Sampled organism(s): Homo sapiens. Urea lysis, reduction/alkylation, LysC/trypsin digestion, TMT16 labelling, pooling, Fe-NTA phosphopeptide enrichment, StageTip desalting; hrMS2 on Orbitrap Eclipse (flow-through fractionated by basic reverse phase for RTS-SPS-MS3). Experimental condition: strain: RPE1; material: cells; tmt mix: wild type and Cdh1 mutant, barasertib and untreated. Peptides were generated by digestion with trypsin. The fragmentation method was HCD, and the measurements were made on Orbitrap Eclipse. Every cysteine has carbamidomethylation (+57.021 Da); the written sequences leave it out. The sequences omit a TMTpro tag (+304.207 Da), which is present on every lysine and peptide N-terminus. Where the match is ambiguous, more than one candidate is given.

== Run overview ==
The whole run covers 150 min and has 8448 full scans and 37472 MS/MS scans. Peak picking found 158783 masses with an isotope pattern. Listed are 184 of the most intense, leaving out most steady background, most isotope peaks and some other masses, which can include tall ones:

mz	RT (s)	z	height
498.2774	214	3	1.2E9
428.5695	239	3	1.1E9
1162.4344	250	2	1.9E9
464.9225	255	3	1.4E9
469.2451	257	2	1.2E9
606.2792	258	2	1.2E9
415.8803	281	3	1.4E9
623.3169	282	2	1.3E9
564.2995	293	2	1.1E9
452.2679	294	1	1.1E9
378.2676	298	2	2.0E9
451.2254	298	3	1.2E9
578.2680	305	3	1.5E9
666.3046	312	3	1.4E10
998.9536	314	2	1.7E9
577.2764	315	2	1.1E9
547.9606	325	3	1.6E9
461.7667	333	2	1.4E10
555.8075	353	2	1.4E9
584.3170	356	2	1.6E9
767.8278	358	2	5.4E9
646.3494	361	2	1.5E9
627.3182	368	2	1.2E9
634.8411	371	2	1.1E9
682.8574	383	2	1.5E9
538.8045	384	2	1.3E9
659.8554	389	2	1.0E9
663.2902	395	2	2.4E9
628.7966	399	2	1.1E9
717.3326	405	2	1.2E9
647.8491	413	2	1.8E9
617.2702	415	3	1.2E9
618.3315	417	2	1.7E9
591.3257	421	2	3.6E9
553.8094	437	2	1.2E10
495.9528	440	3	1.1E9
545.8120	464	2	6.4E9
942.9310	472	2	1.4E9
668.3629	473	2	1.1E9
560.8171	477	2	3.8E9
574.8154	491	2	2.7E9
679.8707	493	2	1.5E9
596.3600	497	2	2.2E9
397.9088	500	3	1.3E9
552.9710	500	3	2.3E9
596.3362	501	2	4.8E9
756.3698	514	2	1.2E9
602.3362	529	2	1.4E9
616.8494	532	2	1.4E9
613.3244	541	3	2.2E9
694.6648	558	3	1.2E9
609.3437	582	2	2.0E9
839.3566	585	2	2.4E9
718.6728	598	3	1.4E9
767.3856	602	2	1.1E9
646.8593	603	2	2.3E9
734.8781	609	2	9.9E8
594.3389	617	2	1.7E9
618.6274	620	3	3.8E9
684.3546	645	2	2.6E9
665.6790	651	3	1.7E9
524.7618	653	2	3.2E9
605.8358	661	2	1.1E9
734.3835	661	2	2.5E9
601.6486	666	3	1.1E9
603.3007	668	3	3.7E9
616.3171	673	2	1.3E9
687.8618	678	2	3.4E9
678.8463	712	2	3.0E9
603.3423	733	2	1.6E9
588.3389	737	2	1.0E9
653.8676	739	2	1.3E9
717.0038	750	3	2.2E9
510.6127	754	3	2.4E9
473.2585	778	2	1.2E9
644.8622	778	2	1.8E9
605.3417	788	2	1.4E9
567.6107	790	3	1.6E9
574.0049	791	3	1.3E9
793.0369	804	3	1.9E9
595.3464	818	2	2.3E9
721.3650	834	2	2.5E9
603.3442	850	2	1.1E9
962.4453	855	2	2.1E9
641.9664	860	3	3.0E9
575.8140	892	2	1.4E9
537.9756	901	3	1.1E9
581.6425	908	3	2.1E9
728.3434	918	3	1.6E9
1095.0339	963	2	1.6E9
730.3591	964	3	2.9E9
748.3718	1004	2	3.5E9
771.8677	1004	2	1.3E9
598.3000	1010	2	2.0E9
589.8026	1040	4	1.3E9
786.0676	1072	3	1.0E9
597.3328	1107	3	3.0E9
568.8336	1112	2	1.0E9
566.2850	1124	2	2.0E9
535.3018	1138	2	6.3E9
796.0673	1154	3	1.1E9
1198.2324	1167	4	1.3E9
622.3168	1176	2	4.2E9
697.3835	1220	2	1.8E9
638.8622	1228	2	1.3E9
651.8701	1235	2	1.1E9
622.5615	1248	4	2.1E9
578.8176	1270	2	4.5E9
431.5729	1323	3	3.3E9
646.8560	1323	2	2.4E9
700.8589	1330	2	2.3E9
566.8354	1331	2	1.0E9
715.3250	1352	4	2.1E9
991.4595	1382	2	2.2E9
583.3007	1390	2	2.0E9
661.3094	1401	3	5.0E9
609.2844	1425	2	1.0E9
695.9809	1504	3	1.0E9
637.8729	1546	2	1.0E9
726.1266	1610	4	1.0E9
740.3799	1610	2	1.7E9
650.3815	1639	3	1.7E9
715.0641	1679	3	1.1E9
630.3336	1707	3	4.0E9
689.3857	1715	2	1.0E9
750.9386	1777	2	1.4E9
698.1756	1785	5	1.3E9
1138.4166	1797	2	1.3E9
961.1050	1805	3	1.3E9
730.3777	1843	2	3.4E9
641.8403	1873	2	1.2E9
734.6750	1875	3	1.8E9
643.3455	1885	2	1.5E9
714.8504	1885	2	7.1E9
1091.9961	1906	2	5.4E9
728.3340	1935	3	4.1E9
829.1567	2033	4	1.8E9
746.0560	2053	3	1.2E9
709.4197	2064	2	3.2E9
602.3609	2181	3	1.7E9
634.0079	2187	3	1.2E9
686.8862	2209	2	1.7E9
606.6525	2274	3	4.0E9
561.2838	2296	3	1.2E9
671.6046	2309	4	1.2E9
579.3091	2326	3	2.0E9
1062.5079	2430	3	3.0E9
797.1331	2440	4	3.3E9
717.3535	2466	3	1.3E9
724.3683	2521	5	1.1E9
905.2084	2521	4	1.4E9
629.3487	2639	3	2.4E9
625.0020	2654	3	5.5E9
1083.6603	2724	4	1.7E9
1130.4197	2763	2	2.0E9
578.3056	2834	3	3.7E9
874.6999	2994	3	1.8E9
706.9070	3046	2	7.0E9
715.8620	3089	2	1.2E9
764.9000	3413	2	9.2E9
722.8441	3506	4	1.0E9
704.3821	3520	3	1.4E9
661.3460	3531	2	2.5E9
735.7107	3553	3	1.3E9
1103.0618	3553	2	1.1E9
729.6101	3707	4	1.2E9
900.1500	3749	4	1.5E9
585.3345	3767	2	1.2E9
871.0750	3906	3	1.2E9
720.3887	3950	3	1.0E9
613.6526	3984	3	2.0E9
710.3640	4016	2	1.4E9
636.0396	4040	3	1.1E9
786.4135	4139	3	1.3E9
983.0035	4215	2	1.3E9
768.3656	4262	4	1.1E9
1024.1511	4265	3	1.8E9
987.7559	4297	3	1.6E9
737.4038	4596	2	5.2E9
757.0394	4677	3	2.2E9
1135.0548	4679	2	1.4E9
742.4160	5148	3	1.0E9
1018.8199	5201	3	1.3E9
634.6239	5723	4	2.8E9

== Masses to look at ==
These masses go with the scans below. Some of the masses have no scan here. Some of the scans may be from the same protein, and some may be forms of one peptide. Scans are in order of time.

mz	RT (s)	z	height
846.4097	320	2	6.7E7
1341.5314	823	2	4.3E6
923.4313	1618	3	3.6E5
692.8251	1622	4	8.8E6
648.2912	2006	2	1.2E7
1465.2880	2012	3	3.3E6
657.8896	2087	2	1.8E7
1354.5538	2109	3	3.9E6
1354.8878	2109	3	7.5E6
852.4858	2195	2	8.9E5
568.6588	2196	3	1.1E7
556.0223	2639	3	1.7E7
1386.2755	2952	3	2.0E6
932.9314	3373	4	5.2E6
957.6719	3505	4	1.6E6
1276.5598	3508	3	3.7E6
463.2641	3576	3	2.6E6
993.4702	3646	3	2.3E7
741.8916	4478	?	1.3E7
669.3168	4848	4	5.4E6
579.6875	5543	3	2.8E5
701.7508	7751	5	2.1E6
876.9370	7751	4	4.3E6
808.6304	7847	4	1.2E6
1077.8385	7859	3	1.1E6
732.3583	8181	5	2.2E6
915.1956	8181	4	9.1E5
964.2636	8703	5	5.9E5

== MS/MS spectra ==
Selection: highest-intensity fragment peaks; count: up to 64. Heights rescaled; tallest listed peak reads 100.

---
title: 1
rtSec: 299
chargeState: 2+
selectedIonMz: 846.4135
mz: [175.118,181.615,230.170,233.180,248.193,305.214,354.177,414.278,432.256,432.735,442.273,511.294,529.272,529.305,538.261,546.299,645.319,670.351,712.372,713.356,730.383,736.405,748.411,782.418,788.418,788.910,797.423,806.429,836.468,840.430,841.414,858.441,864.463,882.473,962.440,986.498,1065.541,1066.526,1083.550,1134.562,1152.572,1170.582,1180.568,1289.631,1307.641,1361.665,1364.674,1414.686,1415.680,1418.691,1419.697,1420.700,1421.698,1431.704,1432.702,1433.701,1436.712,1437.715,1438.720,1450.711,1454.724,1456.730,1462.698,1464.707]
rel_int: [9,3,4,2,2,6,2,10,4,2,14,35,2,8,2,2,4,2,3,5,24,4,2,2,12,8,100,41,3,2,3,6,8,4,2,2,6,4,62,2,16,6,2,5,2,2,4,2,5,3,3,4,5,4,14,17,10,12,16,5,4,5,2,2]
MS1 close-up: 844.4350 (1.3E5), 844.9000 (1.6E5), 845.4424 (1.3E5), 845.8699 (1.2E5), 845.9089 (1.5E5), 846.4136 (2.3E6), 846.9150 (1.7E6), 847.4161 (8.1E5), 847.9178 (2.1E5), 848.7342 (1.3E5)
Candidates:
1. HS(ph)PQQPSNGSLR, confident
Fragment annotation: y1 = 175.118 | y4 = 432.256 | y5 = 546.299 | y7 = 730.383 | y8 = 858.441 | y9 = 986.498 | y10 = 1083.550 | b1 = 442.273 | b5 = 962.440 | y5-NH3 = 529.272 | y7-H2O = 712.372 | y7-NH3 = 713.356 | y8-H2O = 840.430 | y8-NH3 = 841.414 | y10-H2O = 1065.541 | y10-NH3 = 1066.526 | y11-H3PO4 = 1152.572 | b2-H3PO4 = 511.294 | b4-H3PO4 = 736.405 | b5-H3PO4 = 864.463 | a1 = 414.278 | parent-H3PO4 2+ = 797.423 | internal PQQ = 354.177 | internal PQQPS = 538.261 | intact tag = 305.214

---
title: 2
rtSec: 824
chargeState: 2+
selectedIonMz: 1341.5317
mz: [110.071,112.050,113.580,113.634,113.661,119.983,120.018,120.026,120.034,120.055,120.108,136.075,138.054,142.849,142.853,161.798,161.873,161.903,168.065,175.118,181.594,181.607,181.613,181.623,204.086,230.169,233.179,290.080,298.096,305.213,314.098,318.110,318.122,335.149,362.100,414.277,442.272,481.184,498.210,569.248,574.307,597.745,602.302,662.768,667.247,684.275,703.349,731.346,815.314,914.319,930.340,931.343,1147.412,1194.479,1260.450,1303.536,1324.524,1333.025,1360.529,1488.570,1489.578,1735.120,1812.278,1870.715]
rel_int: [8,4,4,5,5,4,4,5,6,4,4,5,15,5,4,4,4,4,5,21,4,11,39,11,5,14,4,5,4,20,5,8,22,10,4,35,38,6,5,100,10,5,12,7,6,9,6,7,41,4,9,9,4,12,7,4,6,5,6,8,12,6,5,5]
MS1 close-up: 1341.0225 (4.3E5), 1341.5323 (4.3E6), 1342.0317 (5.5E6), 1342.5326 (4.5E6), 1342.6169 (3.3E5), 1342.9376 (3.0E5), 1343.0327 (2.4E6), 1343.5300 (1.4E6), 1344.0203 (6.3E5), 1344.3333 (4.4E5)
Candidates:
1. HCECSTDEVNSEDMDAYCR, confident
Fragment annotation: y1 = 175.118 | y2 = 335.149 | y3 = 498.210 | y4 = 569.248 | y5 = 684.275 | y6 = 815.314 | y7 = 930.340 | y10 = 1260.450 | y12 = 1488.570 | b1 = 442.272 | b2 = 602.302 | b3 = 731.346 | b7 = 1194.479 | y2-NH3 = 318.122 | y3-NH3 = 481.184 | y5-NH3 = 667.247 | a1 = 414.277 | a2 = 574.307 | a3 = 703.349 | internal CE = 290.080 | internal MDA = 318.110 | internal DMD = 362.100 | imm H = 110.071 | imm Y = 136.075 | intact tag = 305.213 | y7 13C = 931.343 | y12 13C = 1489.578

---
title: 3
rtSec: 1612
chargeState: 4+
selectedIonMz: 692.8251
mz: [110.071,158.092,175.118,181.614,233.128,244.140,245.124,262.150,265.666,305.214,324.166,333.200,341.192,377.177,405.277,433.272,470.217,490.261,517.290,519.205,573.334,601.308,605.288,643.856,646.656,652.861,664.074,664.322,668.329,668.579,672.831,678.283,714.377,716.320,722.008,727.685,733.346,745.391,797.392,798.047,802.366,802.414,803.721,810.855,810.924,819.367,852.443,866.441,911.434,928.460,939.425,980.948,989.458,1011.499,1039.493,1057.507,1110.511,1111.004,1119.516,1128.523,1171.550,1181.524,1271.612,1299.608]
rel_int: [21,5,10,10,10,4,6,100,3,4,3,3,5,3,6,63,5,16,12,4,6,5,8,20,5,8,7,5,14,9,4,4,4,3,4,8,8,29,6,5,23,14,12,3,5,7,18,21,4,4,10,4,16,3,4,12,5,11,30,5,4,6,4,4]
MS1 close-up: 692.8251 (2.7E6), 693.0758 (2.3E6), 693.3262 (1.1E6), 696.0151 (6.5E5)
Candidates:
1. QPYPSRPPFDNQHS(ph)QDLDSR, confident
Fragment annotation: y1 = 175.118 | y2 = 262.150 | y3 = 377.177 | y4 = 490.261 | y5 = 605.288 | y6 = 733.346 | y8 2+ = 519.205 | b1 = 433.272 | b6 2+ = 517.290 | b10 2+ = 745.391 | b11 2+ = 802.414 | b12 2+ = 866.441 | b15 3+ = 722.008 | y1-NH3 = 158.092 | y2-H2O = 244.140 | y2-NH3 = 245.124 | y6-NH3 = 716.320 | y7-H3PO4 = 802.366 | y8-H3PO4 = 939.425 | y8-H3PO4 2+ = 470.217 | y10-H3PO4 = 1181.524 | y14-H3PO4 2+ = 819.367 | y17-H3PO4 2+ = 989.458 | y19-H3PO4 2+ = 1119.516 | a1 = 405.277 | parent-H3PO4 4+ = 668.329 | internal PSR = 341.192 | internal PYPSR = 601.308 | imm H = 110.071 | intact tag = 305.214 | parent-H3PO4 4+ 13C = 668.579

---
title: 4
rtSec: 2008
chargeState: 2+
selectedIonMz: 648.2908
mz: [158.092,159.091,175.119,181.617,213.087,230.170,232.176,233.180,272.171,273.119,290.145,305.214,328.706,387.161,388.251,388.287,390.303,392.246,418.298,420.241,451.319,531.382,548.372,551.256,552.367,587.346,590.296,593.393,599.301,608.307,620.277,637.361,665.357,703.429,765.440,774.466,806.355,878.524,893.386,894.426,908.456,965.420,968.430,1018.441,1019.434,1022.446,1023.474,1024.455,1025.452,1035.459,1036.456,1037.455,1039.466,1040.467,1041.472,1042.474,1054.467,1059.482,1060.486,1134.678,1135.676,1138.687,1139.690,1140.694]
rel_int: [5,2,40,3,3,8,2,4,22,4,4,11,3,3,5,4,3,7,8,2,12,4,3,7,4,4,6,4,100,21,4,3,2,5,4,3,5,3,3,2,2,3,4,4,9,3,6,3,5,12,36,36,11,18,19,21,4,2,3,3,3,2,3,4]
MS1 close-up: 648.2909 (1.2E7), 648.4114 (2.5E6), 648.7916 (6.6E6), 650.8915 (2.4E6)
Candidates:
1. SWS(ph)FNDR, confident
Fragment annotation: y1 = 175.119 | y2 = 290.145 | y4 = 551.256 | b1 = 392.246 | y1-NH3 = 158.092 | y2-NH3 = 273.119 | y3-NH3 = 387.161 | y5-H3PO4 = 620.277 | y6-H3PO4 = 806.355 | b5-H3PO4 = 908.456 | b6-H3PO4 = 1023.474 | parent-H3PO4 2+ = 599.301 | imm W = 159.091 | intact tag = 305.214

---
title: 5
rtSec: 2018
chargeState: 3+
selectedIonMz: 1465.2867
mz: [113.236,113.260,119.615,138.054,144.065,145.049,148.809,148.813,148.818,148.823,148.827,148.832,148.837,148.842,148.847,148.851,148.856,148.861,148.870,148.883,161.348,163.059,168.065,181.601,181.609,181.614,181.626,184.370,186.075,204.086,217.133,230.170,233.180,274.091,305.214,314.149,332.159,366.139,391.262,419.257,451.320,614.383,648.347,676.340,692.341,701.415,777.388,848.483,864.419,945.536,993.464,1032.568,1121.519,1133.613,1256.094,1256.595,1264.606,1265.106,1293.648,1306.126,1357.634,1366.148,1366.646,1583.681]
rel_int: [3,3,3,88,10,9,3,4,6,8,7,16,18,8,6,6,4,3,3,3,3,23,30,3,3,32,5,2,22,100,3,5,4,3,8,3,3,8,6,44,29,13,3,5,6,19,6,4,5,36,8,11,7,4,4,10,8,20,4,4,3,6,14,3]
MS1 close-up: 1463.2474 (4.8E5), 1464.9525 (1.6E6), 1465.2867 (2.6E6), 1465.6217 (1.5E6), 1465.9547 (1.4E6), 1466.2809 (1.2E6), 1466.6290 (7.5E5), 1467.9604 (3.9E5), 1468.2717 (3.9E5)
Candidates:
1. NPCTSEQN(HexNAc2Hex9)CTSPFSYK as its M+1 isotope, fairly confident
Fragment annotation: y1 = 451.320 | y2 = 614.383 | y3 = 701.415 | y4 = 848.483 | y5 = 945.536 | y6 = 1032.568 | y7 = 1133.613 | y8 = 1293.648 | b1 = 419.257 | b3 = 676.340 | b4 = 777.388 | b5 = 864.419 | b6 = 993.464 | b7 = 1121.519 | b11 = 1583.681 | a1 = 391.262 | a3 = 648.347 | HexNAc fragment oxonium = 138.054 | HexNAc fragment oxonium = 144.065 | HexNAc-2H2O oxonium = 168.065 | HexNAc-H2O oxonium = 186.075 | HexNAc oxonium = 204.086 | HexHexNAc oxonium = 366.139 | Y0 2+ = 1264.606 | Y1 2+ = 1366.148 | internal SPF-H2O = 314.149 | internal SPF = 332.159 | intact tag = 305.214 | Y0 2+ 13C = 1265.106 | Y1 2+ 13C = 1366.646

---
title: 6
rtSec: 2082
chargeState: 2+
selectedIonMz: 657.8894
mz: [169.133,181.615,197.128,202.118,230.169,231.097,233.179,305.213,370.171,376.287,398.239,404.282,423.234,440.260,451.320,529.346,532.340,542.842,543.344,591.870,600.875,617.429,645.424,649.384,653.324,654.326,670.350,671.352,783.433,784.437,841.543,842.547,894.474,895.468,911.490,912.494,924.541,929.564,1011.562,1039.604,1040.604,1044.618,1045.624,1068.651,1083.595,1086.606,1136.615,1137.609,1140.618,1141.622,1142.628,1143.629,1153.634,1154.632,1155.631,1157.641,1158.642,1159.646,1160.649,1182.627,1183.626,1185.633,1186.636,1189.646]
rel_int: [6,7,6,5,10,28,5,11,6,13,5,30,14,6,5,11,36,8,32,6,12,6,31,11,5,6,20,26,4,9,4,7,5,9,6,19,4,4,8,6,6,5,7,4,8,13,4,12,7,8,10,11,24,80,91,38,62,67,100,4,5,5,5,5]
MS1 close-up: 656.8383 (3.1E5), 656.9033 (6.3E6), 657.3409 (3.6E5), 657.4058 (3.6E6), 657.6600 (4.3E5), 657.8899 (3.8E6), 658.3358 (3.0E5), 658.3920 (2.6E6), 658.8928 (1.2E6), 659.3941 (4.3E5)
Candidates:
1. VQIPVSRPD, confident
Fragment annotation: y2 = 231.097 | y6 = 670.350 | y7 = 783.433 | y8 = 911.490 | b1 = 404.282 | b2 = 532.340 | b3 = 645.424 | b5 = 841.543 | b7 2+ = 542.842 | y3-NH3 = 370.171 | y6-NH3 = 653.324 | y8-NH3 = 894.474 | a1 = 376.287 | a3 = 617.429 | internal PVSR = 440.260 | intact tag = 305.213

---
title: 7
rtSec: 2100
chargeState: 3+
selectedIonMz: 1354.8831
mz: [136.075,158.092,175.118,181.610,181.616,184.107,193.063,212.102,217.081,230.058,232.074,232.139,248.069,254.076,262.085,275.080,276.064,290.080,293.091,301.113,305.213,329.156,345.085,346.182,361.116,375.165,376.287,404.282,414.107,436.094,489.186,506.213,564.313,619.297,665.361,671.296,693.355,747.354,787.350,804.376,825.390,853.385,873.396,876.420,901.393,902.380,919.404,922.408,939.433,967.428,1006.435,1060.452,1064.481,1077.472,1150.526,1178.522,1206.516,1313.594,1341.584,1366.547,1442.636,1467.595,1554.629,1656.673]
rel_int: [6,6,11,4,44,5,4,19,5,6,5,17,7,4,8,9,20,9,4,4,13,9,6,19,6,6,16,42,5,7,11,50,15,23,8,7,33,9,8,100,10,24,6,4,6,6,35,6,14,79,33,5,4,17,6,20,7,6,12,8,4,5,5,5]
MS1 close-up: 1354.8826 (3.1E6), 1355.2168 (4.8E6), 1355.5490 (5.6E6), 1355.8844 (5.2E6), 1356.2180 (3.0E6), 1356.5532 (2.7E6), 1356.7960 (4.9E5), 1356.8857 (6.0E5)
Candidates:
1. VCECNPNYTGSACDCSLDTSTCEASN(deam)GQICNGR, confident
Fragment annotation: y1 = 175.118 | y2 = 232.139 | y3 = 346.182 | y4 = 506.213 | y5 = 619.297 | y6 = 747.354 | y7 = 804.376 | y8 = 919.404 | y9 = 1006.435 | y10 = 1077.472 | y11 = 1206.516 | y12 = 1366.547 | y13 = 1467.595 | y14 = 1554.629 | b1 = 404.282 | b2 = 564.313 | b3 = 693.355 | b4 = 853.385 | b5 = 967.428 | b6 = 1064.481 | b7 = 1178.522 | b8 = 1341.584 | b9 = 1442.636 | y1-NH3 = 158.092 | y3-NH3 = 329.156 | y4-NH3 = 489.186 | y7-NH3 = 787.350 | y8-NH3 = 902.380 | y10-NH3 = 1060.452 | a1 = 376.287 | a3 = 665.361 | a4 = 825.390 | a5 = 939.433 | a7 = 1150.526 | a8 = 1313.594 | internal NP-CO = 184.107 | internal NP = 212.102 | internal DT = 217.081 | internal CS-H2O = 230.058 | internal AC = 232.074 | internal CS = 248.069 | internal TC = 262.085 | internal CN = 275.080 | internal CD = 276.064 | internal CE = 290.080 | internal N(deam)GQ = 301.113 | internal CEA = 361.116 | internal PNY = 375.165 | internal CDC = 436.094 | imm Y = 136.075 | intact tag = 305.213

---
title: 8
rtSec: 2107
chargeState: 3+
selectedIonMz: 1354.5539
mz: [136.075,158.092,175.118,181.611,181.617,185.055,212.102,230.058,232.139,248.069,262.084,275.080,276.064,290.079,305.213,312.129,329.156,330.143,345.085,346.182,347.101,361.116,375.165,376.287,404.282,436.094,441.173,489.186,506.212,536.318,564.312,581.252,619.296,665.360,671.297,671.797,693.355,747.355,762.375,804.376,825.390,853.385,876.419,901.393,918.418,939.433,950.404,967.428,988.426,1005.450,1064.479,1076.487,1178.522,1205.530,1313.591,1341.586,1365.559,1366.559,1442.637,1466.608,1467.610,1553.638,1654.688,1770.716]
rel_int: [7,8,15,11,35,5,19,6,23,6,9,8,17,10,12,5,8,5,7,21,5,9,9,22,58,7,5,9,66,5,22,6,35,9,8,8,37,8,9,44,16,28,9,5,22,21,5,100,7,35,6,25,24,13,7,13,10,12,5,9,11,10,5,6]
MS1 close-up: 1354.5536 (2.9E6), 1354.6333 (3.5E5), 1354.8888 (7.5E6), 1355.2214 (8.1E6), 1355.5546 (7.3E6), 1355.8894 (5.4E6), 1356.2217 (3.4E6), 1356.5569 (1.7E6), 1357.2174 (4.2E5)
Compared with scan 7, the neutral mass is about 0.99 Da lighter. The peaks in common include scan 7's b9, y1, y2, y3, y4, y5, y6 and y7. Shifted by that mass: scan 7's y8 to 918.418, y9 to 1005.450, y10 to 1076.487, y11 to 1205.530, y12 to 1365.559.
Candidates:
1. VCECNPNYTGSACDCSLDTSTCEASNGQICNGR, confident
Fragment annotation: y1 = 175.118 | y2 = 232.139 | y3 = 346.182 | y4 = 506.212 | y5 = 619.296 | y6 = 747.355 | y7 = 804.376 | y8 = 918.418 | y9 = 1005.450 | y10 = 1076.487 | y11 = 1205.530 | y12 = 1365.559 | y13 = 1466.608 | y14 = 1553.638 | y15 = 1654.688 | b1 = 404.282 | b2 = 564.312 | b3 = 693.355 | b4 = 853.385 | b5 = 967.428 | b6 = 1064.479 | b7 = 1178.522 | b8 = 1341.586 | b9 = 1442.637 | y1-NH3 = 158.092 | y3-NH3 = 329.156 | y4-NH3 = 489.186 | y8-NH3 = 901.393 | y9-NH3 = 988.426 | b5-NH3 = 950.404 | a1 = 376.287 | a2 = 536.318 | a3 = 665.360 | a4 = 825.390 | a5 = 939.433 | a8 = 1313.591 | internal NP = 212.102 | internal CS-H2O = 230.058 | internal CS = 248.069 | internal TC = 262.084 | internal CN = 275.080 | internal CD = 276.064 | internal CE = 290.079 | internal ASNG = 330.143 | internal ACD = 347.101 | internal CEA = 361.116 | internal PNY = 375.165 | internal CDC = 436.094 | imm Y = 136.075 | intact tag = 305.213 | y12 13C = 1366.559 | y13 13C = 1467.610

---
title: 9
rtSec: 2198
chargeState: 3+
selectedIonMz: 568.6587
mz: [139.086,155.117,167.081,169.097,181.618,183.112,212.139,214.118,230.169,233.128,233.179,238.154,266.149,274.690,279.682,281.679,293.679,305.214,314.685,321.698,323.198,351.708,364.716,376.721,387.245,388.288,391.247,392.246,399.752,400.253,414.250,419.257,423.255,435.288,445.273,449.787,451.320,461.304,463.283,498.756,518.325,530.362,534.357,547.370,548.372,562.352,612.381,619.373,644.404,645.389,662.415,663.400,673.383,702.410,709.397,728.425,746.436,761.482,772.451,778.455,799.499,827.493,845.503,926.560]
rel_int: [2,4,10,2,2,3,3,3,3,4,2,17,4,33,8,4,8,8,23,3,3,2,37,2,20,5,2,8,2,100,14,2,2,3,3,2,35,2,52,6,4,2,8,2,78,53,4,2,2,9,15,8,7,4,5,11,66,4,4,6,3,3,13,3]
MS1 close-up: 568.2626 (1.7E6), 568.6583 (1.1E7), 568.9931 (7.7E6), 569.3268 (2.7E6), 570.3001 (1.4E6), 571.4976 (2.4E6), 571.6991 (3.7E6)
Candidates:
1. SAVTT(ph)VVNPK, fairly confident
2. SAVT(ph)TVVNPK, doubtful
The peaks do not settle the modification site.
Fragment annotation, taking the likeliest candidate: y1 = 451.320 | y2 = 548.372 | y2 2+ = 274.690 | y3 = 662.415 | y4 = 761.482 | b1 = 392.246 | b2 = 463.283 | b3 = 562.352 | b4 = 663.400 | y2-H2O = 530.362 | y3-H2O = 644.404 | y3-NH3 2+ = 323.198 | b2-H2O = 445.273 | b4-H2O = 645.389 | b5-H3PO4 = 746.436 | b6-H3PO4 = 845.503 | a2 = 435.288 | a3 = 534.357 | internal VN = 214.118 | intact tag = 305.214

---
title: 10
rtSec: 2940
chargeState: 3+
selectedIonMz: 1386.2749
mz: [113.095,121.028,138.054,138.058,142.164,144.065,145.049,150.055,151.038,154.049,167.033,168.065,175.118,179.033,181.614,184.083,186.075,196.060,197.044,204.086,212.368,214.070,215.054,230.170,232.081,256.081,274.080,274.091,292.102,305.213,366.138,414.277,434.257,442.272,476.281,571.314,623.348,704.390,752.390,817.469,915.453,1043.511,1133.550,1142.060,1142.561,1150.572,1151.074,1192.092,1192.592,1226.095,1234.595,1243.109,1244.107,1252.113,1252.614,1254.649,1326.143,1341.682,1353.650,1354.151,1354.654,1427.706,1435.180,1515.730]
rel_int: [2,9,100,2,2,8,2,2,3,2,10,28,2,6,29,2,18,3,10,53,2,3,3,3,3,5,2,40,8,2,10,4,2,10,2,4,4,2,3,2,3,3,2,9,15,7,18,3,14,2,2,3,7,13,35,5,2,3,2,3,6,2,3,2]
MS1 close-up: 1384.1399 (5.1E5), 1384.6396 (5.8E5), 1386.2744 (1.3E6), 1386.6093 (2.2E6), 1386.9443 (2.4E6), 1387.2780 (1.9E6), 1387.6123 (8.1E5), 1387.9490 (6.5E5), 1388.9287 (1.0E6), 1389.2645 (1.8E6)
Candidates:
1. HENTSSSPIQYEFSLTR carrying about 1857 Da of N-glycan of unsettled composition, fairly confident
Fragment annotation: y1 = 175.118 | y4 = 476.281 | y5 = 623.348 | y6 = 752.390 | y7 = 915.453 | y8 = 1043.511 | y12 = 1427.706 | b1 = 442.272 | b2 = 571.314 | a1 = 414.277 | HexNAc fragment oxonium = 138.054 | HexNAc fragment oxonium = 144.065 | HexNAc-2H2O oxonium = 168.065 | HexNAc-H2O oxonium = 186.075 | HexNAc oxonium = 204.086 | NeuAc-H2O oxonium = 274.091 | NeuAc oxonium = 292.102 | HexHexNAc oxonium = 366.138 | Y0 2+ = 1150.572 | Y1 2+ = 1252.113 | Y2 2+ = 1353.650 | intact tag = 305.213 | Y0 2+ 13C = 1151.074 | Y1 2+ 13C = 1252.614 | Y2 2+ 13C = 1354.151 | Y2 2+ 13C2 = 1354.654

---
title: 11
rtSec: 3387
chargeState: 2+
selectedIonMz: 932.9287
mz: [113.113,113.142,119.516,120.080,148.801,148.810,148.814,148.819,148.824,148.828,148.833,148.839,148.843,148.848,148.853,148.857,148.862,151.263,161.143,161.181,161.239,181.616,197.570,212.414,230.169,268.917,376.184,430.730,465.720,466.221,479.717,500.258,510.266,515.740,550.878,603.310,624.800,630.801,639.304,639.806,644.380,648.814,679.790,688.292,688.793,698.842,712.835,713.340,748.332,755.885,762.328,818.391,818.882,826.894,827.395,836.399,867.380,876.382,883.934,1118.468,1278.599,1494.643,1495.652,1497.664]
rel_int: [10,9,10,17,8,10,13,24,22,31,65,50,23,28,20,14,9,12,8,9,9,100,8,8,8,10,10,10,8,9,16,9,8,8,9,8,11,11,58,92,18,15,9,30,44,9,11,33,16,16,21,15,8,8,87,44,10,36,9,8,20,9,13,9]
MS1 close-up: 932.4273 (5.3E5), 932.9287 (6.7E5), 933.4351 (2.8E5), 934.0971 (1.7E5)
Candidates: unknown

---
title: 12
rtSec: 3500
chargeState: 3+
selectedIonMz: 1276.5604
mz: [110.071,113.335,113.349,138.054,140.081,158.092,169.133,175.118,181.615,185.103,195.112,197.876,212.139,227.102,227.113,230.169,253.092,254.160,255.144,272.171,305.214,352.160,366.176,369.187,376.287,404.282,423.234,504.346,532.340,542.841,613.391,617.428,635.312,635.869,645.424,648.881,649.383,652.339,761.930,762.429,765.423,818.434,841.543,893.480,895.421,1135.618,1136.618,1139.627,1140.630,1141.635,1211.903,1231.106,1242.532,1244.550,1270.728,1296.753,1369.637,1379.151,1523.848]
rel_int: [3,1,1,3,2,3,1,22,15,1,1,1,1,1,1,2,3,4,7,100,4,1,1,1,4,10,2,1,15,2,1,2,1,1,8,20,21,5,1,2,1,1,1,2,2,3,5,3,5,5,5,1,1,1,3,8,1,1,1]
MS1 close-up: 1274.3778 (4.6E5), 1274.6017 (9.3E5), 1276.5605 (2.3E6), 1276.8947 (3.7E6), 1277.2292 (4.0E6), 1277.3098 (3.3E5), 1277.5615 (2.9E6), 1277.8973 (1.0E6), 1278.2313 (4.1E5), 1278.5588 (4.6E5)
Relative to scan 6, this peptide measures about 2512.90 Da heavier. The peaks in common include that scan's b1, b2, b3, b5 and b7 2+.
Candidates:
1. VQIPVSRPDPEPVS(ph)DNEEDS(ph)YDEEIHDPR, fairly confident
Fragment annotation: y1 = 175.118 | y2 = 272.171 | y7 = 895.421 | b1 = 404.282 | b2 = 532.340 | b3 = 645.424 | b5 = 841.543 | b7 2+ = 542.841 | b9 = 1296.753 | b9 2+ = 648.881 | b11 2+ = 761.930 | y1-NH3 = 158.092 | y2-H2O = 254.160 | y2-NH3 = 255.144 | y3-H2O = 369.187 | y10-H3PO4 = 1242.532 | a1 = 376.287 | a2 = 504.346 | a3 = 617.428 | internal PE = 227.102 | internal HD = 253.092 | internal IHD = 366.176 | internal PVSRPD = 652.339 | imm H = 110.071 | intact tag = 305.214 | b9 2+ 13C = 649.383

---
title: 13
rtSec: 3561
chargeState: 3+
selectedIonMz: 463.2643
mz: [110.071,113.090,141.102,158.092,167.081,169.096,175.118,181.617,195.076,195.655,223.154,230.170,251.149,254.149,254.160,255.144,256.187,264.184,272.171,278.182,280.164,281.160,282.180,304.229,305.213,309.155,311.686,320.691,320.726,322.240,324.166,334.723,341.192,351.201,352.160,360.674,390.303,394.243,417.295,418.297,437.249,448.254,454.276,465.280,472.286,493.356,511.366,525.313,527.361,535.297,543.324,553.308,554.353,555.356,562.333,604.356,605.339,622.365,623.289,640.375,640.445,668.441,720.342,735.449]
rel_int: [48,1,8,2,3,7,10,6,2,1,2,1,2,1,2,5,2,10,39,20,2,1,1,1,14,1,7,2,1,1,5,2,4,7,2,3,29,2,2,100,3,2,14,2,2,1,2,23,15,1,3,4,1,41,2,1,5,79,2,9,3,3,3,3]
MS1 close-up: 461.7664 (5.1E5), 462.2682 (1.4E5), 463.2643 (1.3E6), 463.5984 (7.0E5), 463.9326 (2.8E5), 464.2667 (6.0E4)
Candidates:
1. IHLPALS(ph)PR, confident
Fragment annotation: y1 = 175.118 | y2 = 272.171 | y5 = 623.289 | y6 = 720.342 | y6 2+ = 360.674 | y8 3+ = 324.166 | b1 = 418.297 | b2 = 555.356 | b2 2+ = 278.182 | b3 = 668.441 | b3 2+ = 334.723 | y1-NH3 = 158.092 | y2-H2O = 254.160 | y2-NH3 = 255.144 | y3-H3PO4 = 341.192 | y4-H3PO4 = 454.276 | y5-H3PO4 = 525.313 | y6-H3PO4 = 622.365 | y6-H3PO4 2+ = 311.686 | y6-NH3 2+ = 352.160 | y7-H3PO4 = 735.449 | a1 = 390.303 | a2 = 527.361 | a3 = 640.445 | internal PA-CO = 141.102 | internal PA = 169.096 | internal HL-CO = 223.154 | internal HL = 251.149 | internal LPA = 282.180 | imm H = 110.071 | intact tag = 305.213

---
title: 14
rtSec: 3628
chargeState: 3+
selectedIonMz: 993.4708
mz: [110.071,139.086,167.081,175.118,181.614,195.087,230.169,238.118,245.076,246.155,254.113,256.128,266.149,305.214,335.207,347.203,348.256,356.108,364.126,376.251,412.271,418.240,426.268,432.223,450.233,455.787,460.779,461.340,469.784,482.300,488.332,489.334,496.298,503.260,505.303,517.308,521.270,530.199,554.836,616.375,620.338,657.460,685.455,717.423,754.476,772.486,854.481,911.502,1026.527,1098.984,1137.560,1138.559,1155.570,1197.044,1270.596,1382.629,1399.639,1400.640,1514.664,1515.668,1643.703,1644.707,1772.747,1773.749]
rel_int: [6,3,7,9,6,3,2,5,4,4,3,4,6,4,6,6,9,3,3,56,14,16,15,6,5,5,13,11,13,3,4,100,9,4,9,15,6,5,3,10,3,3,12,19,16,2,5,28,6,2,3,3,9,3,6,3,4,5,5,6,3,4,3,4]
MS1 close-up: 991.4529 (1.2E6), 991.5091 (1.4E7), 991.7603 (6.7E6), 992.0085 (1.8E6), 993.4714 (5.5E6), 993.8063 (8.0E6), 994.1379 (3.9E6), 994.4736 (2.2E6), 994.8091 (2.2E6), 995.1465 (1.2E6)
Candidates:
1. AIPVSPS(ph)AVEEDEDEDGHTVVATAR, leaning
2. AIPVS(ph)PSAVEEDEDEDGHTVVATAR, doubtful
The peaks do not settle the modification site.
Fragment annotation, taking the likeliest candidate: y1 = 175.118 | y2 = 246.155 | y3 = 347.203 | y4 = 418.240 | y5 = 517.308 | y6 = 616.375 | y7 = 717.423 | y8 = 854.481 | y9 = 911.502 | y10 = 1026.527 | y11 = 1155.570 | y12 = 1270.596 | y13 = 1399.639 | y14 = 1514.664 | y15 = 1643.703 | y16 = 1772.747 | b1 = 376.251 | b2 = 489.334 | b4 = 685.455 | b5 = 772.486 | y11-H2O = 1137.560 | b5-H2O = 754.476 | a1 = 348.256 | a2 = 461.340 | a4 = 657.460 | internal GH = 195.087 | internal ED = 245.076 | imm H = 110.071 | intact tag = 305.214 | y11-H2O 13C = 1138.559 | y13 13C = 1400.640 | y14 13C = 1515.668 | y15 13C = 1644.707 | y16 13C = 1773.749

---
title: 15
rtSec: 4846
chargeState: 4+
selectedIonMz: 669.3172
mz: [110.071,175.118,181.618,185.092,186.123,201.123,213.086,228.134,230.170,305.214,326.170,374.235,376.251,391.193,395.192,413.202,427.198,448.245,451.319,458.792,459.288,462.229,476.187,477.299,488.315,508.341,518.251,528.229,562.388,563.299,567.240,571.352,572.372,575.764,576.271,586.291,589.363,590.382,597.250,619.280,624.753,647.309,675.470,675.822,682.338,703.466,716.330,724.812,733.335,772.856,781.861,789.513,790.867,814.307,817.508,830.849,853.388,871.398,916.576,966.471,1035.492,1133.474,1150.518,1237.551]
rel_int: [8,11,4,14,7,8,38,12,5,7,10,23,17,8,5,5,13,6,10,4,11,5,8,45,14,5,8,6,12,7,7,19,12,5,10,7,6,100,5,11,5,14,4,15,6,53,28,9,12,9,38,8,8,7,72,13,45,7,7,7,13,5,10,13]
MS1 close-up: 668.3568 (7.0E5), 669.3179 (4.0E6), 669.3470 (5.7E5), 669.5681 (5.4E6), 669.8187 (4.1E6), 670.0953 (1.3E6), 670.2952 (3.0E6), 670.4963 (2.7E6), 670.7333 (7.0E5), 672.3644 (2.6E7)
Candidates:
1. ATLLNVPDLSDS(ph)IHS(ph)ANASER, confident
Fragment annotation: y1 = 175.118 | y3 = 391.193 | y4 = 462.229 | y5 = 576.271 | y6 = 647.309 | y7 = 814.307 | y8 2+ = 476.187 | b1 = 376.251 | b2 = 477.299 | b3 = 590.382 | b4 = 703.466 | b5 = 817.508 | b6 = 916.576 | y7-H3PO4 = 716.330 | y8-H3PO4 = 853.388 | y8-H3PO4 2+ = 427.198 | y9-H3PO4 = 966.471 | y10-H3PO4 = 1133.474 | y10-H3PO4 2+ = 567.240 | y11-H3PO4 2+ = 624.753 | y13-H3PO4 2+ = 724.812 | y15-H3PO4 2+ = 830.849 | b2-H2O = 459.288 | b3-H2O = 572.372 | a3 = 562.388 | a4 = 675.470 | a5 = 789.513 | internal PD-CO = 185.092 | internal LS = 201.123 | internal PD = 213.086 | internal LN = 228.134 | internal PDL = 326.170 | internal PDLS = 413.202 | internal PDLSD = 528.229 | imm H = 110.071 | intact tag = 305.214

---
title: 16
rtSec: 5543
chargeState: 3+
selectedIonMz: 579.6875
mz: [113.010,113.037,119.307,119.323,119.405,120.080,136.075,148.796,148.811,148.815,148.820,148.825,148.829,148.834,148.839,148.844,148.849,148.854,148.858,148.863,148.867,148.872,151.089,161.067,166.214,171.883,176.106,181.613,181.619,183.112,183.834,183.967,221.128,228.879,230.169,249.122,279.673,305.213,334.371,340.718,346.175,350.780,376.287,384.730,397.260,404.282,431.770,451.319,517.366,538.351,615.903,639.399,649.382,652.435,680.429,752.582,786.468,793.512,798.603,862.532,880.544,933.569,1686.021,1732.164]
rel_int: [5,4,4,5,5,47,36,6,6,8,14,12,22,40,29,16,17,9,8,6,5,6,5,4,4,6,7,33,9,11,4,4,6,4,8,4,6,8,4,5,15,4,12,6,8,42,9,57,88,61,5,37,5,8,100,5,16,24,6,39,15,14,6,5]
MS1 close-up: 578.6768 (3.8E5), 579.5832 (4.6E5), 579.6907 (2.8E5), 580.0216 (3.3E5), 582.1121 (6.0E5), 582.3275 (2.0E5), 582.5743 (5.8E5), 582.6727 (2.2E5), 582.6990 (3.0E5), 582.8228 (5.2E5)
Candidates:
1. VLYLSAFTSK, confident
Fragment annotation: y1 = 451.319 | y2 = 538.351 | y3 = 639.399 | y4 = 786.468 | b1 = 404.282 | b2 = 517.366 | b3 = 680.429 | b4 = 793.512 | b5 = 880.544 | y4-H2O 2+ = 384.730 | b5-H2O = 862.532 | b6-H2O = 933.569 | a1 = 376.287 | a3 = 652.435 | internal FT-CO = 221.128 | internal FT = 249.122 | imm F = 120.080 | imm Y = 136.075 | intact tag = 305.213

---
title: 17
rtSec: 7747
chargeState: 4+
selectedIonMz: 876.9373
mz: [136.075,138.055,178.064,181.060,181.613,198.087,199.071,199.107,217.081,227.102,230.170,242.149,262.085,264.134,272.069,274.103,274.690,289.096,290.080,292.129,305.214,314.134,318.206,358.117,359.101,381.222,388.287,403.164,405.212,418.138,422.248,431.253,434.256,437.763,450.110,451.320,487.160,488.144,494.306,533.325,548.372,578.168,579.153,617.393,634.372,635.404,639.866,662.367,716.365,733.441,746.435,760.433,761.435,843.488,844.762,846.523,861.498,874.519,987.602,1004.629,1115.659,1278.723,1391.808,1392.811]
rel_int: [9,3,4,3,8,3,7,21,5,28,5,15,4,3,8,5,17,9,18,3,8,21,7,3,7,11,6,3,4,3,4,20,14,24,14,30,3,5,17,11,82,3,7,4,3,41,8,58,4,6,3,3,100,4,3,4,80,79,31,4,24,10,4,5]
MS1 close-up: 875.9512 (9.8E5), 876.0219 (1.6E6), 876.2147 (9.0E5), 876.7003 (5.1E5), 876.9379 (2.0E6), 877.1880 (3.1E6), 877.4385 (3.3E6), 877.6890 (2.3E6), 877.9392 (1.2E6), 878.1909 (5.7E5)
Candidates:
1. EVEVILQYICECECQSEGIPESPK, confident
Fragment annotation: y1 = 451.320 | y2 = 548.372 | y2 2+ = 274.690 | y3 = 635.404 | y3 2+ = 318.206 | y5 = 861.498 | y5 2+ = 431.253 | b1 = 434.256 | b2 = 533.325 | b3 = 662.367 | b4 = 761.435 | b5 = 874.519 | b6 = 987.602 | b7 = 1115.659 | b8 = 1278.723 | b9 = 1391.808 | y3-H2O = 617.393 | y4-H2O = 746.435 | y5-H2O = 843.488 | y5-H2O 2+ = 422.248 | a3 = 634.372 | a4 = 733.441 | a5 = 846.523 | internal SE-H2O = 199.071 | internal PE-CO = 199.107 | internal SE = 217.081 | internal PE = 227.102 | internal LQ = 242.149 | internal CE-CO = 262.085 | internal QY-CO = 264.134 | internal CE-H2O = 272.069 | internal SEG = 274.103 | internal CQ = 289.096 | internal CE = 290.080 | internal QY = 292.129 | internal PES = 314.134 | internal ICE = 403.164 | internal LQY = 405.212 | internal ECQ = 418.138 | internal CEC = 450.110 | internal CECQ = 578.168 | internal CECE = 579.153 | imm Y = 136.075 | intact tag = 305.214 | b9 13C = 1392.811

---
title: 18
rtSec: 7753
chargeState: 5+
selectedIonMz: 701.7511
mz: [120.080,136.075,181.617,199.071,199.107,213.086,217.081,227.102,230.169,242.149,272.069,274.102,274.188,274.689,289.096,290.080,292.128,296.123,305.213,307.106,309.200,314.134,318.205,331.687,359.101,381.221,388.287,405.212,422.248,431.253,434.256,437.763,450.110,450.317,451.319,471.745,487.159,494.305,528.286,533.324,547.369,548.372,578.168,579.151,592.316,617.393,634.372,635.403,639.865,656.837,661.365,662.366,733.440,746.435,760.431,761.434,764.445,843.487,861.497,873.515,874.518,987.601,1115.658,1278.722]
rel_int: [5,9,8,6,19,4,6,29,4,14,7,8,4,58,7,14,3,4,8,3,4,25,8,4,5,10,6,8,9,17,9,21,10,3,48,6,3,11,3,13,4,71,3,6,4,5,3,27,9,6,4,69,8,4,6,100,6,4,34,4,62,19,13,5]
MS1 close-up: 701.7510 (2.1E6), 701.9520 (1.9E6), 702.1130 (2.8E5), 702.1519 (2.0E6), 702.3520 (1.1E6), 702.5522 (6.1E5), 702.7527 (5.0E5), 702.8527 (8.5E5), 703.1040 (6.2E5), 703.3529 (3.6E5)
The same neutral mass as scan 17, at another charge and at about the same time. Recurring here: that scan's b8, y1, y2, y2 2+, y3, y3 2+, y5 and y5 2+.
Candidates:
1. EVEVILQYICECECQSEGIPESPK, confident
Fragment annotation: y1 = 451.319 | y2 = 548.372 | y2 2+ = 274.689 | y3 = 635.403 | y3 2+ = 318.205 | y4 = 764.445 | y5 = 861.497 | y5 2+ = 431.253 | b1 = 434.256 | b2 = 533.324 | b3 = 662.366 | b4 = 761.434 | b5 = 874.518 | b6 = 987.601 | b7 = 1115.658 | b8 = 1278.722 | y3-H2O = 617.393 | y3-H2O 2+ = 309.200 | y4-H2O = 746.435 | y5-H2O = 843.487 | y5-H2O 2+ = 422.248 | a3 = 634.372 | a4 = 733.440 | internal SE-H2O = 199.071 | internal PE-CO = 199.107 | internal SE = 217.081 | internal PE = 227.102 | internal LQ = 242.149 | internal CE-H2O = 272.069 | internal SEG = 274.102 | internal CQ = 289.096 | internal CE = 290.080 | internal QY = 292.128 | internal PES-H2O = 296.123 | internal PES = 314.134 | internal LQY = 405.212 | internal CEC = 450.110 | internal CECQ = 578.168 | internal CECE = 579.151 | imm Y = 136.075 | intact tag = 305.213

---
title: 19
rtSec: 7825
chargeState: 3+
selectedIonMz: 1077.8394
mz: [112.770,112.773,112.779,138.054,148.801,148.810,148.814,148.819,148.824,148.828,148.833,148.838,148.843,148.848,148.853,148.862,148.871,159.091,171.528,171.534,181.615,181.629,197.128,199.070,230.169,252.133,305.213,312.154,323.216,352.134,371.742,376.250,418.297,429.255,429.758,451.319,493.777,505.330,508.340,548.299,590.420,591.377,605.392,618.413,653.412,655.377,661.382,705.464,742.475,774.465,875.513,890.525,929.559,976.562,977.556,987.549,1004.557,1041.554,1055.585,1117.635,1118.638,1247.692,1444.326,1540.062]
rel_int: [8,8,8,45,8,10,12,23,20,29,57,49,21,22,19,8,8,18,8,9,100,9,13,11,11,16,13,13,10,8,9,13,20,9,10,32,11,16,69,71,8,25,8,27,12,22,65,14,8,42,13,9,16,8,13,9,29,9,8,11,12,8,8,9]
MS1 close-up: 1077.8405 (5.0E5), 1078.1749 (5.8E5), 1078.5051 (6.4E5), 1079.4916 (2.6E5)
Candidates:
1. AGDIITELES(ph)VDDDWM(ox)SGELM(ox)GK, fairly confident
Fragment annotation: y1 = 451.319 | y2 = 508.340 | y3 = 655.377 | y7 = 1041.554 | b1 = 376.250 | b3 = 548.299 | b4 = 661.382 | b5 = 774.465 | b6 = 875.513 | b7 = 1004.557 | b8 = 1117.635 | y3-CH4SO = 591.377 | y6-CH4SO = 890.525 | y7-CH4SO = 977.556 | a7 = 976.562 | imm W = 159.091 | intact tag = 305.213 | b8 13C = 1118.638

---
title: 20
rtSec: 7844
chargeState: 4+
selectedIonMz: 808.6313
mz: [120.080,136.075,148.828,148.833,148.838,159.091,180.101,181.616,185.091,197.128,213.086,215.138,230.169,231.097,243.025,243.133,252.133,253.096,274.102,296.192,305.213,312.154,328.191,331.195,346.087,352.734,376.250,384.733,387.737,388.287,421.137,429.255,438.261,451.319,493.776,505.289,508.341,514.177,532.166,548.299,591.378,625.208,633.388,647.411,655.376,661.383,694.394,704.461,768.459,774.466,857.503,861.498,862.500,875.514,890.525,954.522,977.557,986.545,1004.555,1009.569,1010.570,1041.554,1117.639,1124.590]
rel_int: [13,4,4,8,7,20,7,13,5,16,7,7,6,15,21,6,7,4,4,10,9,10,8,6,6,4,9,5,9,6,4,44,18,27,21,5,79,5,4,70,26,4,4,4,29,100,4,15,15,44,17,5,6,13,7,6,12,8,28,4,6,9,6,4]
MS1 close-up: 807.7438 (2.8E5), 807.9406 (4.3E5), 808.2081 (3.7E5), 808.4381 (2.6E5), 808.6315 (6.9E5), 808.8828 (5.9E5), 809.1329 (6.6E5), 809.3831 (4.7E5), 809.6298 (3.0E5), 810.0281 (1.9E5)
Same neutral mass as scan 19, at another charge and at about the same time. Recurring here: that scan's b5, b6, b7, b8, y1, y2, y3 and y7.
Candidates:
1. AGDIITELES(ph)VDDDWM(ox)SGELM(ox)GK, fairly confident
Fragment annotation: y1 = 451.319 | y2 = 508.341 | y3 = 655.376 | y3 2+ = 328.191 | y4 = 768.459 | y4 2+ = 384.733 | y6 = 954.522 | y7 = 1041.554 | b1 = 376.250 | b3 = 548.299 | b4 = 661.383 | b5 = 774.466 | b6 = 875.514 | b7 = 1004.555 | b8 = 1117.639 | y3-CH4SO = 591.378 | y3-CH4SO 2+ = 296.192 | y4-CH4SO = 704.461 | y4-CH4SO 2+ = 352.734 | y6-CH4SO = 890.525 | y7-CH4SO = 977.557 | y8-CH4SO = 1124.590 | b6-H2O = 857.503 | b7-H2O = 986.545 | a4 = 633.388 | internal IT-H2O = 197.128 | internal TE-H2O = 213.086 | internal IT = 215.138 | internal TE = 231.097 | internal EL = 243.133 | internal SGE = 274.102 | internal DDD = 346.087 | internal M(ox)SGE = 421.137 | internal DDDW = 532.166 | imm W = 159.091 | intact tag = 305.213

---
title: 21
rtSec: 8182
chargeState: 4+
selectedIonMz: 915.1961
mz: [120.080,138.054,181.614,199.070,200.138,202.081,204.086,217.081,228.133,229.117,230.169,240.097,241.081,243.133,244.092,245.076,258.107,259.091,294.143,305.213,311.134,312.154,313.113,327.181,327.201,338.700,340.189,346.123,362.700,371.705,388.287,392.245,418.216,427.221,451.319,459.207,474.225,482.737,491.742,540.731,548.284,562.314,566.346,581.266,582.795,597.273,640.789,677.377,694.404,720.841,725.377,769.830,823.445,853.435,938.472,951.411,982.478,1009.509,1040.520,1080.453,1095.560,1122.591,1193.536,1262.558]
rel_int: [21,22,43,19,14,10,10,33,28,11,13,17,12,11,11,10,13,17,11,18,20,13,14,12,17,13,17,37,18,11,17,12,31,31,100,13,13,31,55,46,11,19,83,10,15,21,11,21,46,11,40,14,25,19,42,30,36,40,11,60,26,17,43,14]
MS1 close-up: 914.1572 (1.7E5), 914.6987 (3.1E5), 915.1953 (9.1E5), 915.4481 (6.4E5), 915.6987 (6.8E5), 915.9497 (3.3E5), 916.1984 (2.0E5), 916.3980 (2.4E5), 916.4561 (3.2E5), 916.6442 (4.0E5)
Candidates:
1. STS(ph)YQELSEELVQVVENSELADEQDK, leaning
2. ST(ph)SYQELSEELVQVVENSELADEQDK, doubtful
The peaks do not settle the modification site.
Fragment annotation, taking the likeliest candidate: y1 = 451.319 | y2 = 566.346 | y3 = 694.404 | y4 = 823.445 | y5 = 938.472 | y6 = 1009.509 | y7 = 1122.591 | b1 = 392.245 | b5 = 951.411 | b6 = 1080.453 | b7 = 1193.536 | y3-NH3 = 677.377 | y3-H2O 2+ = 338.700 | b3-H3PO4 = 562.314 | b4-H3PO4 = 725.377 | b5-H3PO4 = 853.435 | b6-H3PO4 = 982.478 | b7-H3PO4 = 1095.560 | b8-H2O = 1262.558 | internal SE-H2O = 199.070 | internal VQ-CO = 200.138 | internal NS = 202.081 | internal SE = 217.081 | internal VQ = 228.133 | internal VE = 229.117 | internal QE-H2O = 240.097 | internal EE-H2O = 241.081 | internal EL = 243.133 | internal EN = 244.092 | internal DE = 245.076 | internal QE = 258.107 | internal EE = 259.091 | internal VQV = 327.201 | internal SEE = 346.123 | internal ELSE = 459.207 | intact tag = 305.213

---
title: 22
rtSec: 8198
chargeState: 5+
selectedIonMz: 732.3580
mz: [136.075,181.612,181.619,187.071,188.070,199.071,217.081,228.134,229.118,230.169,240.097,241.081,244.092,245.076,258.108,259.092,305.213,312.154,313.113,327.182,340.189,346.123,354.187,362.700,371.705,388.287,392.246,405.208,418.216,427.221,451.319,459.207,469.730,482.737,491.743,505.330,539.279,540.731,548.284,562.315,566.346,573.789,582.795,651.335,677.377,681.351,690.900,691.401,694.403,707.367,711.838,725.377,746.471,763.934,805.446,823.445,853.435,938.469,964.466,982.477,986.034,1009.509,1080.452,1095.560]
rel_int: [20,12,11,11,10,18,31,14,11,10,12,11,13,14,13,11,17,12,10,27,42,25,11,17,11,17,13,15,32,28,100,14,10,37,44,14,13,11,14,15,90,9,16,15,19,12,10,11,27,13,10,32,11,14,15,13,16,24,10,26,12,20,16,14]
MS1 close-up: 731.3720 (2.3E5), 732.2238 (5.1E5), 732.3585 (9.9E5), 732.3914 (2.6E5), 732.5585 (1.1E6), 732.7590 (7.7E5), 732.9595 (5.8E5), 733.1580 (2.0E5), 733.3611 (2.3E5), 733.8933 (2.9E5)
Candidates:
1. STS(ph)YQELSEELVQVVENSELADEQDK, tentative
2. ST(ph)SYQELSEELVQVVENSELADEQDK, doubtful
The peaks do not settle the modification site.
Fragment annotation, taking the likeliest candidate: y1 = 451.319 | y2 = 566.346 | y3 = 694.403 | y4 = 823.445 | y5 = 938.469 | y6 = 1009.509 | b1 = 392.246 | b6 = 1080.452 | y3-NH3 = 677.377 | b3-H3PO4 = 562.315 | b4-H3PO4 = 725.377 | b5-H3PO4 = 853.435 | b6-H3PO4 = 982.477 | b7-H3PO4 = 1095.560 | internal SEE = 346.123 | internal ELSE = 459.207 | imm Y = 136.075 | intact tag = 305.213

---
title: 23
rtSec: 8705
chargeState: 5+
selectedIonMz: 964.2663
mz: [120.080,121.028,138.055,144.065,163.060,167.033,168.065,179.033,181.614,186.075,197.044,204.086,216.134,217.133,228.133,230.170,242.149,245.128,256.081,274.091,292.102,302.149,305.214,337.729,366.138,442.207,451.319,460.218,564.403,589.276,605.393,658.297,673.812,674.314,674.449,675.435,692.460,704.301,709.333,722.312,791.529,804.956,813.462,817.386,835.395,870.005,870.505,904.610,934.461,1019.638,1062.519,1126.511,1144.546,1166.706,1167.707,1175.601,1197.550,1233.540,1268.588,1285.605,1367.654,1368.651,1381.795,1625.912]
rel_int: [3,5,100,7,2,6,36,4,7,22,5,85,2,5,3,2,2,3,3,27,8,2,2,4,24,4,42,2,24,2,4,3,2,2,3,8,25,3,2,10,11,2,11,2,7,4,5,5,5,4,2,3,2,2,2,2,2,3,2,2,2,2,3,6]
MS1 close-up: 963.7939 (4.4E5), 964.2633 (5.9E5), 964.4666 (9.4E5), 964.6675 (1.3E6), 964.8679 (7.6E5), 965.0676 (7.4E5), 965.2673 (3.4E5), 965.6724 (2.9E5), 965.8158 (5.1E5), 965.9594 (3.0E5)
Candidates: unidentified

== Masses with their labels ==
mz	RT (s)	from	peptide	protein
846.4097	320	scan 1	HS(ph)PQQPSNGSLR	TJP1
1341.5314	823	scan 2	HCECSTDEVNSEDMDAYCR	ITGB1
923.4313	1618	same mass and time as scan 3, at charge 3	QPYPSRPPFDNQHS(ph)QDLDSR	TJP1
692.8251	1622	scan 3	QPYPSRPPFDNQHS(ph)QDLDSR	TJP1
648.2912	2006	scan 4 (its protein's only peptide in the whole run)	SWS(ph)FNDR	KCNQ5 (or a close relative) (rests on one peptide)
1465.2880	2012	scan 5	NPCTSEQN(HexNAc2Hex9)CTSPFSYK as its M+1 isotope	ITGB1
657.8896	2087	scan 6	VQIPVSRPD	TJP1
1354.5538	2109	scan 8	VCECNPNYTGSACDCSLDTSTCEASNGQICNGR	ITGB1
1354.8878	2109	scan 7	VCECNPNYTGSACDCSLDTSTCEASN(deam)GQICNGR	ITGB1
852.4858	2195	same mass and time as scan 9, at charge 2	SAVTT(ph)VVNPK (site uncertain)	ITGB1
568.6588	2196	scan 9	SAVTT(ph)VVNPK (site uncertain)	ITGB1
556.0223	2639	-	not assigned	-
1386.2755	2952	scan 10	HENTSSSPIQYEFSLTR plus an N-glycan near 1857 Da; its composition is open	THY1
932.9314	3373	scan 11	not assigned	-
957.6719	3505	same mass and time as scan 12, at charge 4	VQIPVSRPDPEPVS(ph)DNEEDS(ph)YDEEIHDPR	TJP1
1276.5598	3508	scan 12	VQIPVSRPDPEPVS(ph)DNEEDS(ph)YDEEIHDPR	TJP1
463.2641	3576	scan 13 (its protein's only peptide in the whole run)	IHLPALS(ph)PR	GLIS3 (rests on one peptide)
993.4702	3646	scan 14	AIPVSPS(ph)AVEEDEDEDGHTVVATAR (site uncertain)	TJP1
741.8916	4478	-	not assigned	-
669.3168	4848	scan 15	ATLLNVPDLSDS(ph)IHS(ph)ANASER	TJP1
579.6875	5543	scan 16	VLYLSAFTSK	THY1
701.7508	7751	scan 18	EVEVILQYICECECQSEGIPESPK	ITGB1
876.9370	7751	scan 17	EVEVILQYICECECQSEGIPESPK	ITGB1
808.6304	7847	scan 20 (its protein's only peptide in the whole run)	AGDIITELES(ph)VDDDWM(ox)SGELM(ox)GK	SH3D19 (rests on one peptide)
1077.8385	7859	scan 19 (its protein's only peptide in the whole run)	AGDIITELES(ph)VDDDWM(ox)SGELM(ox)GK	SH3D19 (rests on one peptide)
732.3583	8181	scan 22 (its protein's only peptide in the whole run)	STS(ph)YQELSEELVQVVENSELADEQDK (site uncertain)	PACC1 (rests on one peptide)
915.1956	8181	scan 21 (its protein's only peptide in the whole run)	STS(ph)YQELSEELVQVVENSELADEQDK (site uncertain)	PACC1 (rests on one peptide)
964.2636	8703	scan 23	not assigned	-

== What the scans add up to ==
- Scans 1, 3, 6, 12, 14 and 15: 6 peptides of Tight junction protein 1 (TJP1, Q07157). These scans cover residues 112-140, 266-286, 328-339, 1098-1117 and 1613-1637 of its 1748 residues.
- Scans 2, 5, 7, 8, 9, 17 and 18: 5 peptides of Integrin beta-1 (ITGB1, P05556). These scans cover residues 205-220, 453-476, 499-517, 578-610 and 785-794 of its 798 residues.
- Scans 10 and 16: 2 peptides of Thy-1 membrane glycoprotein (THY1, P04216). These scans cover residues 40-56 and 88-97 of its 161 residues.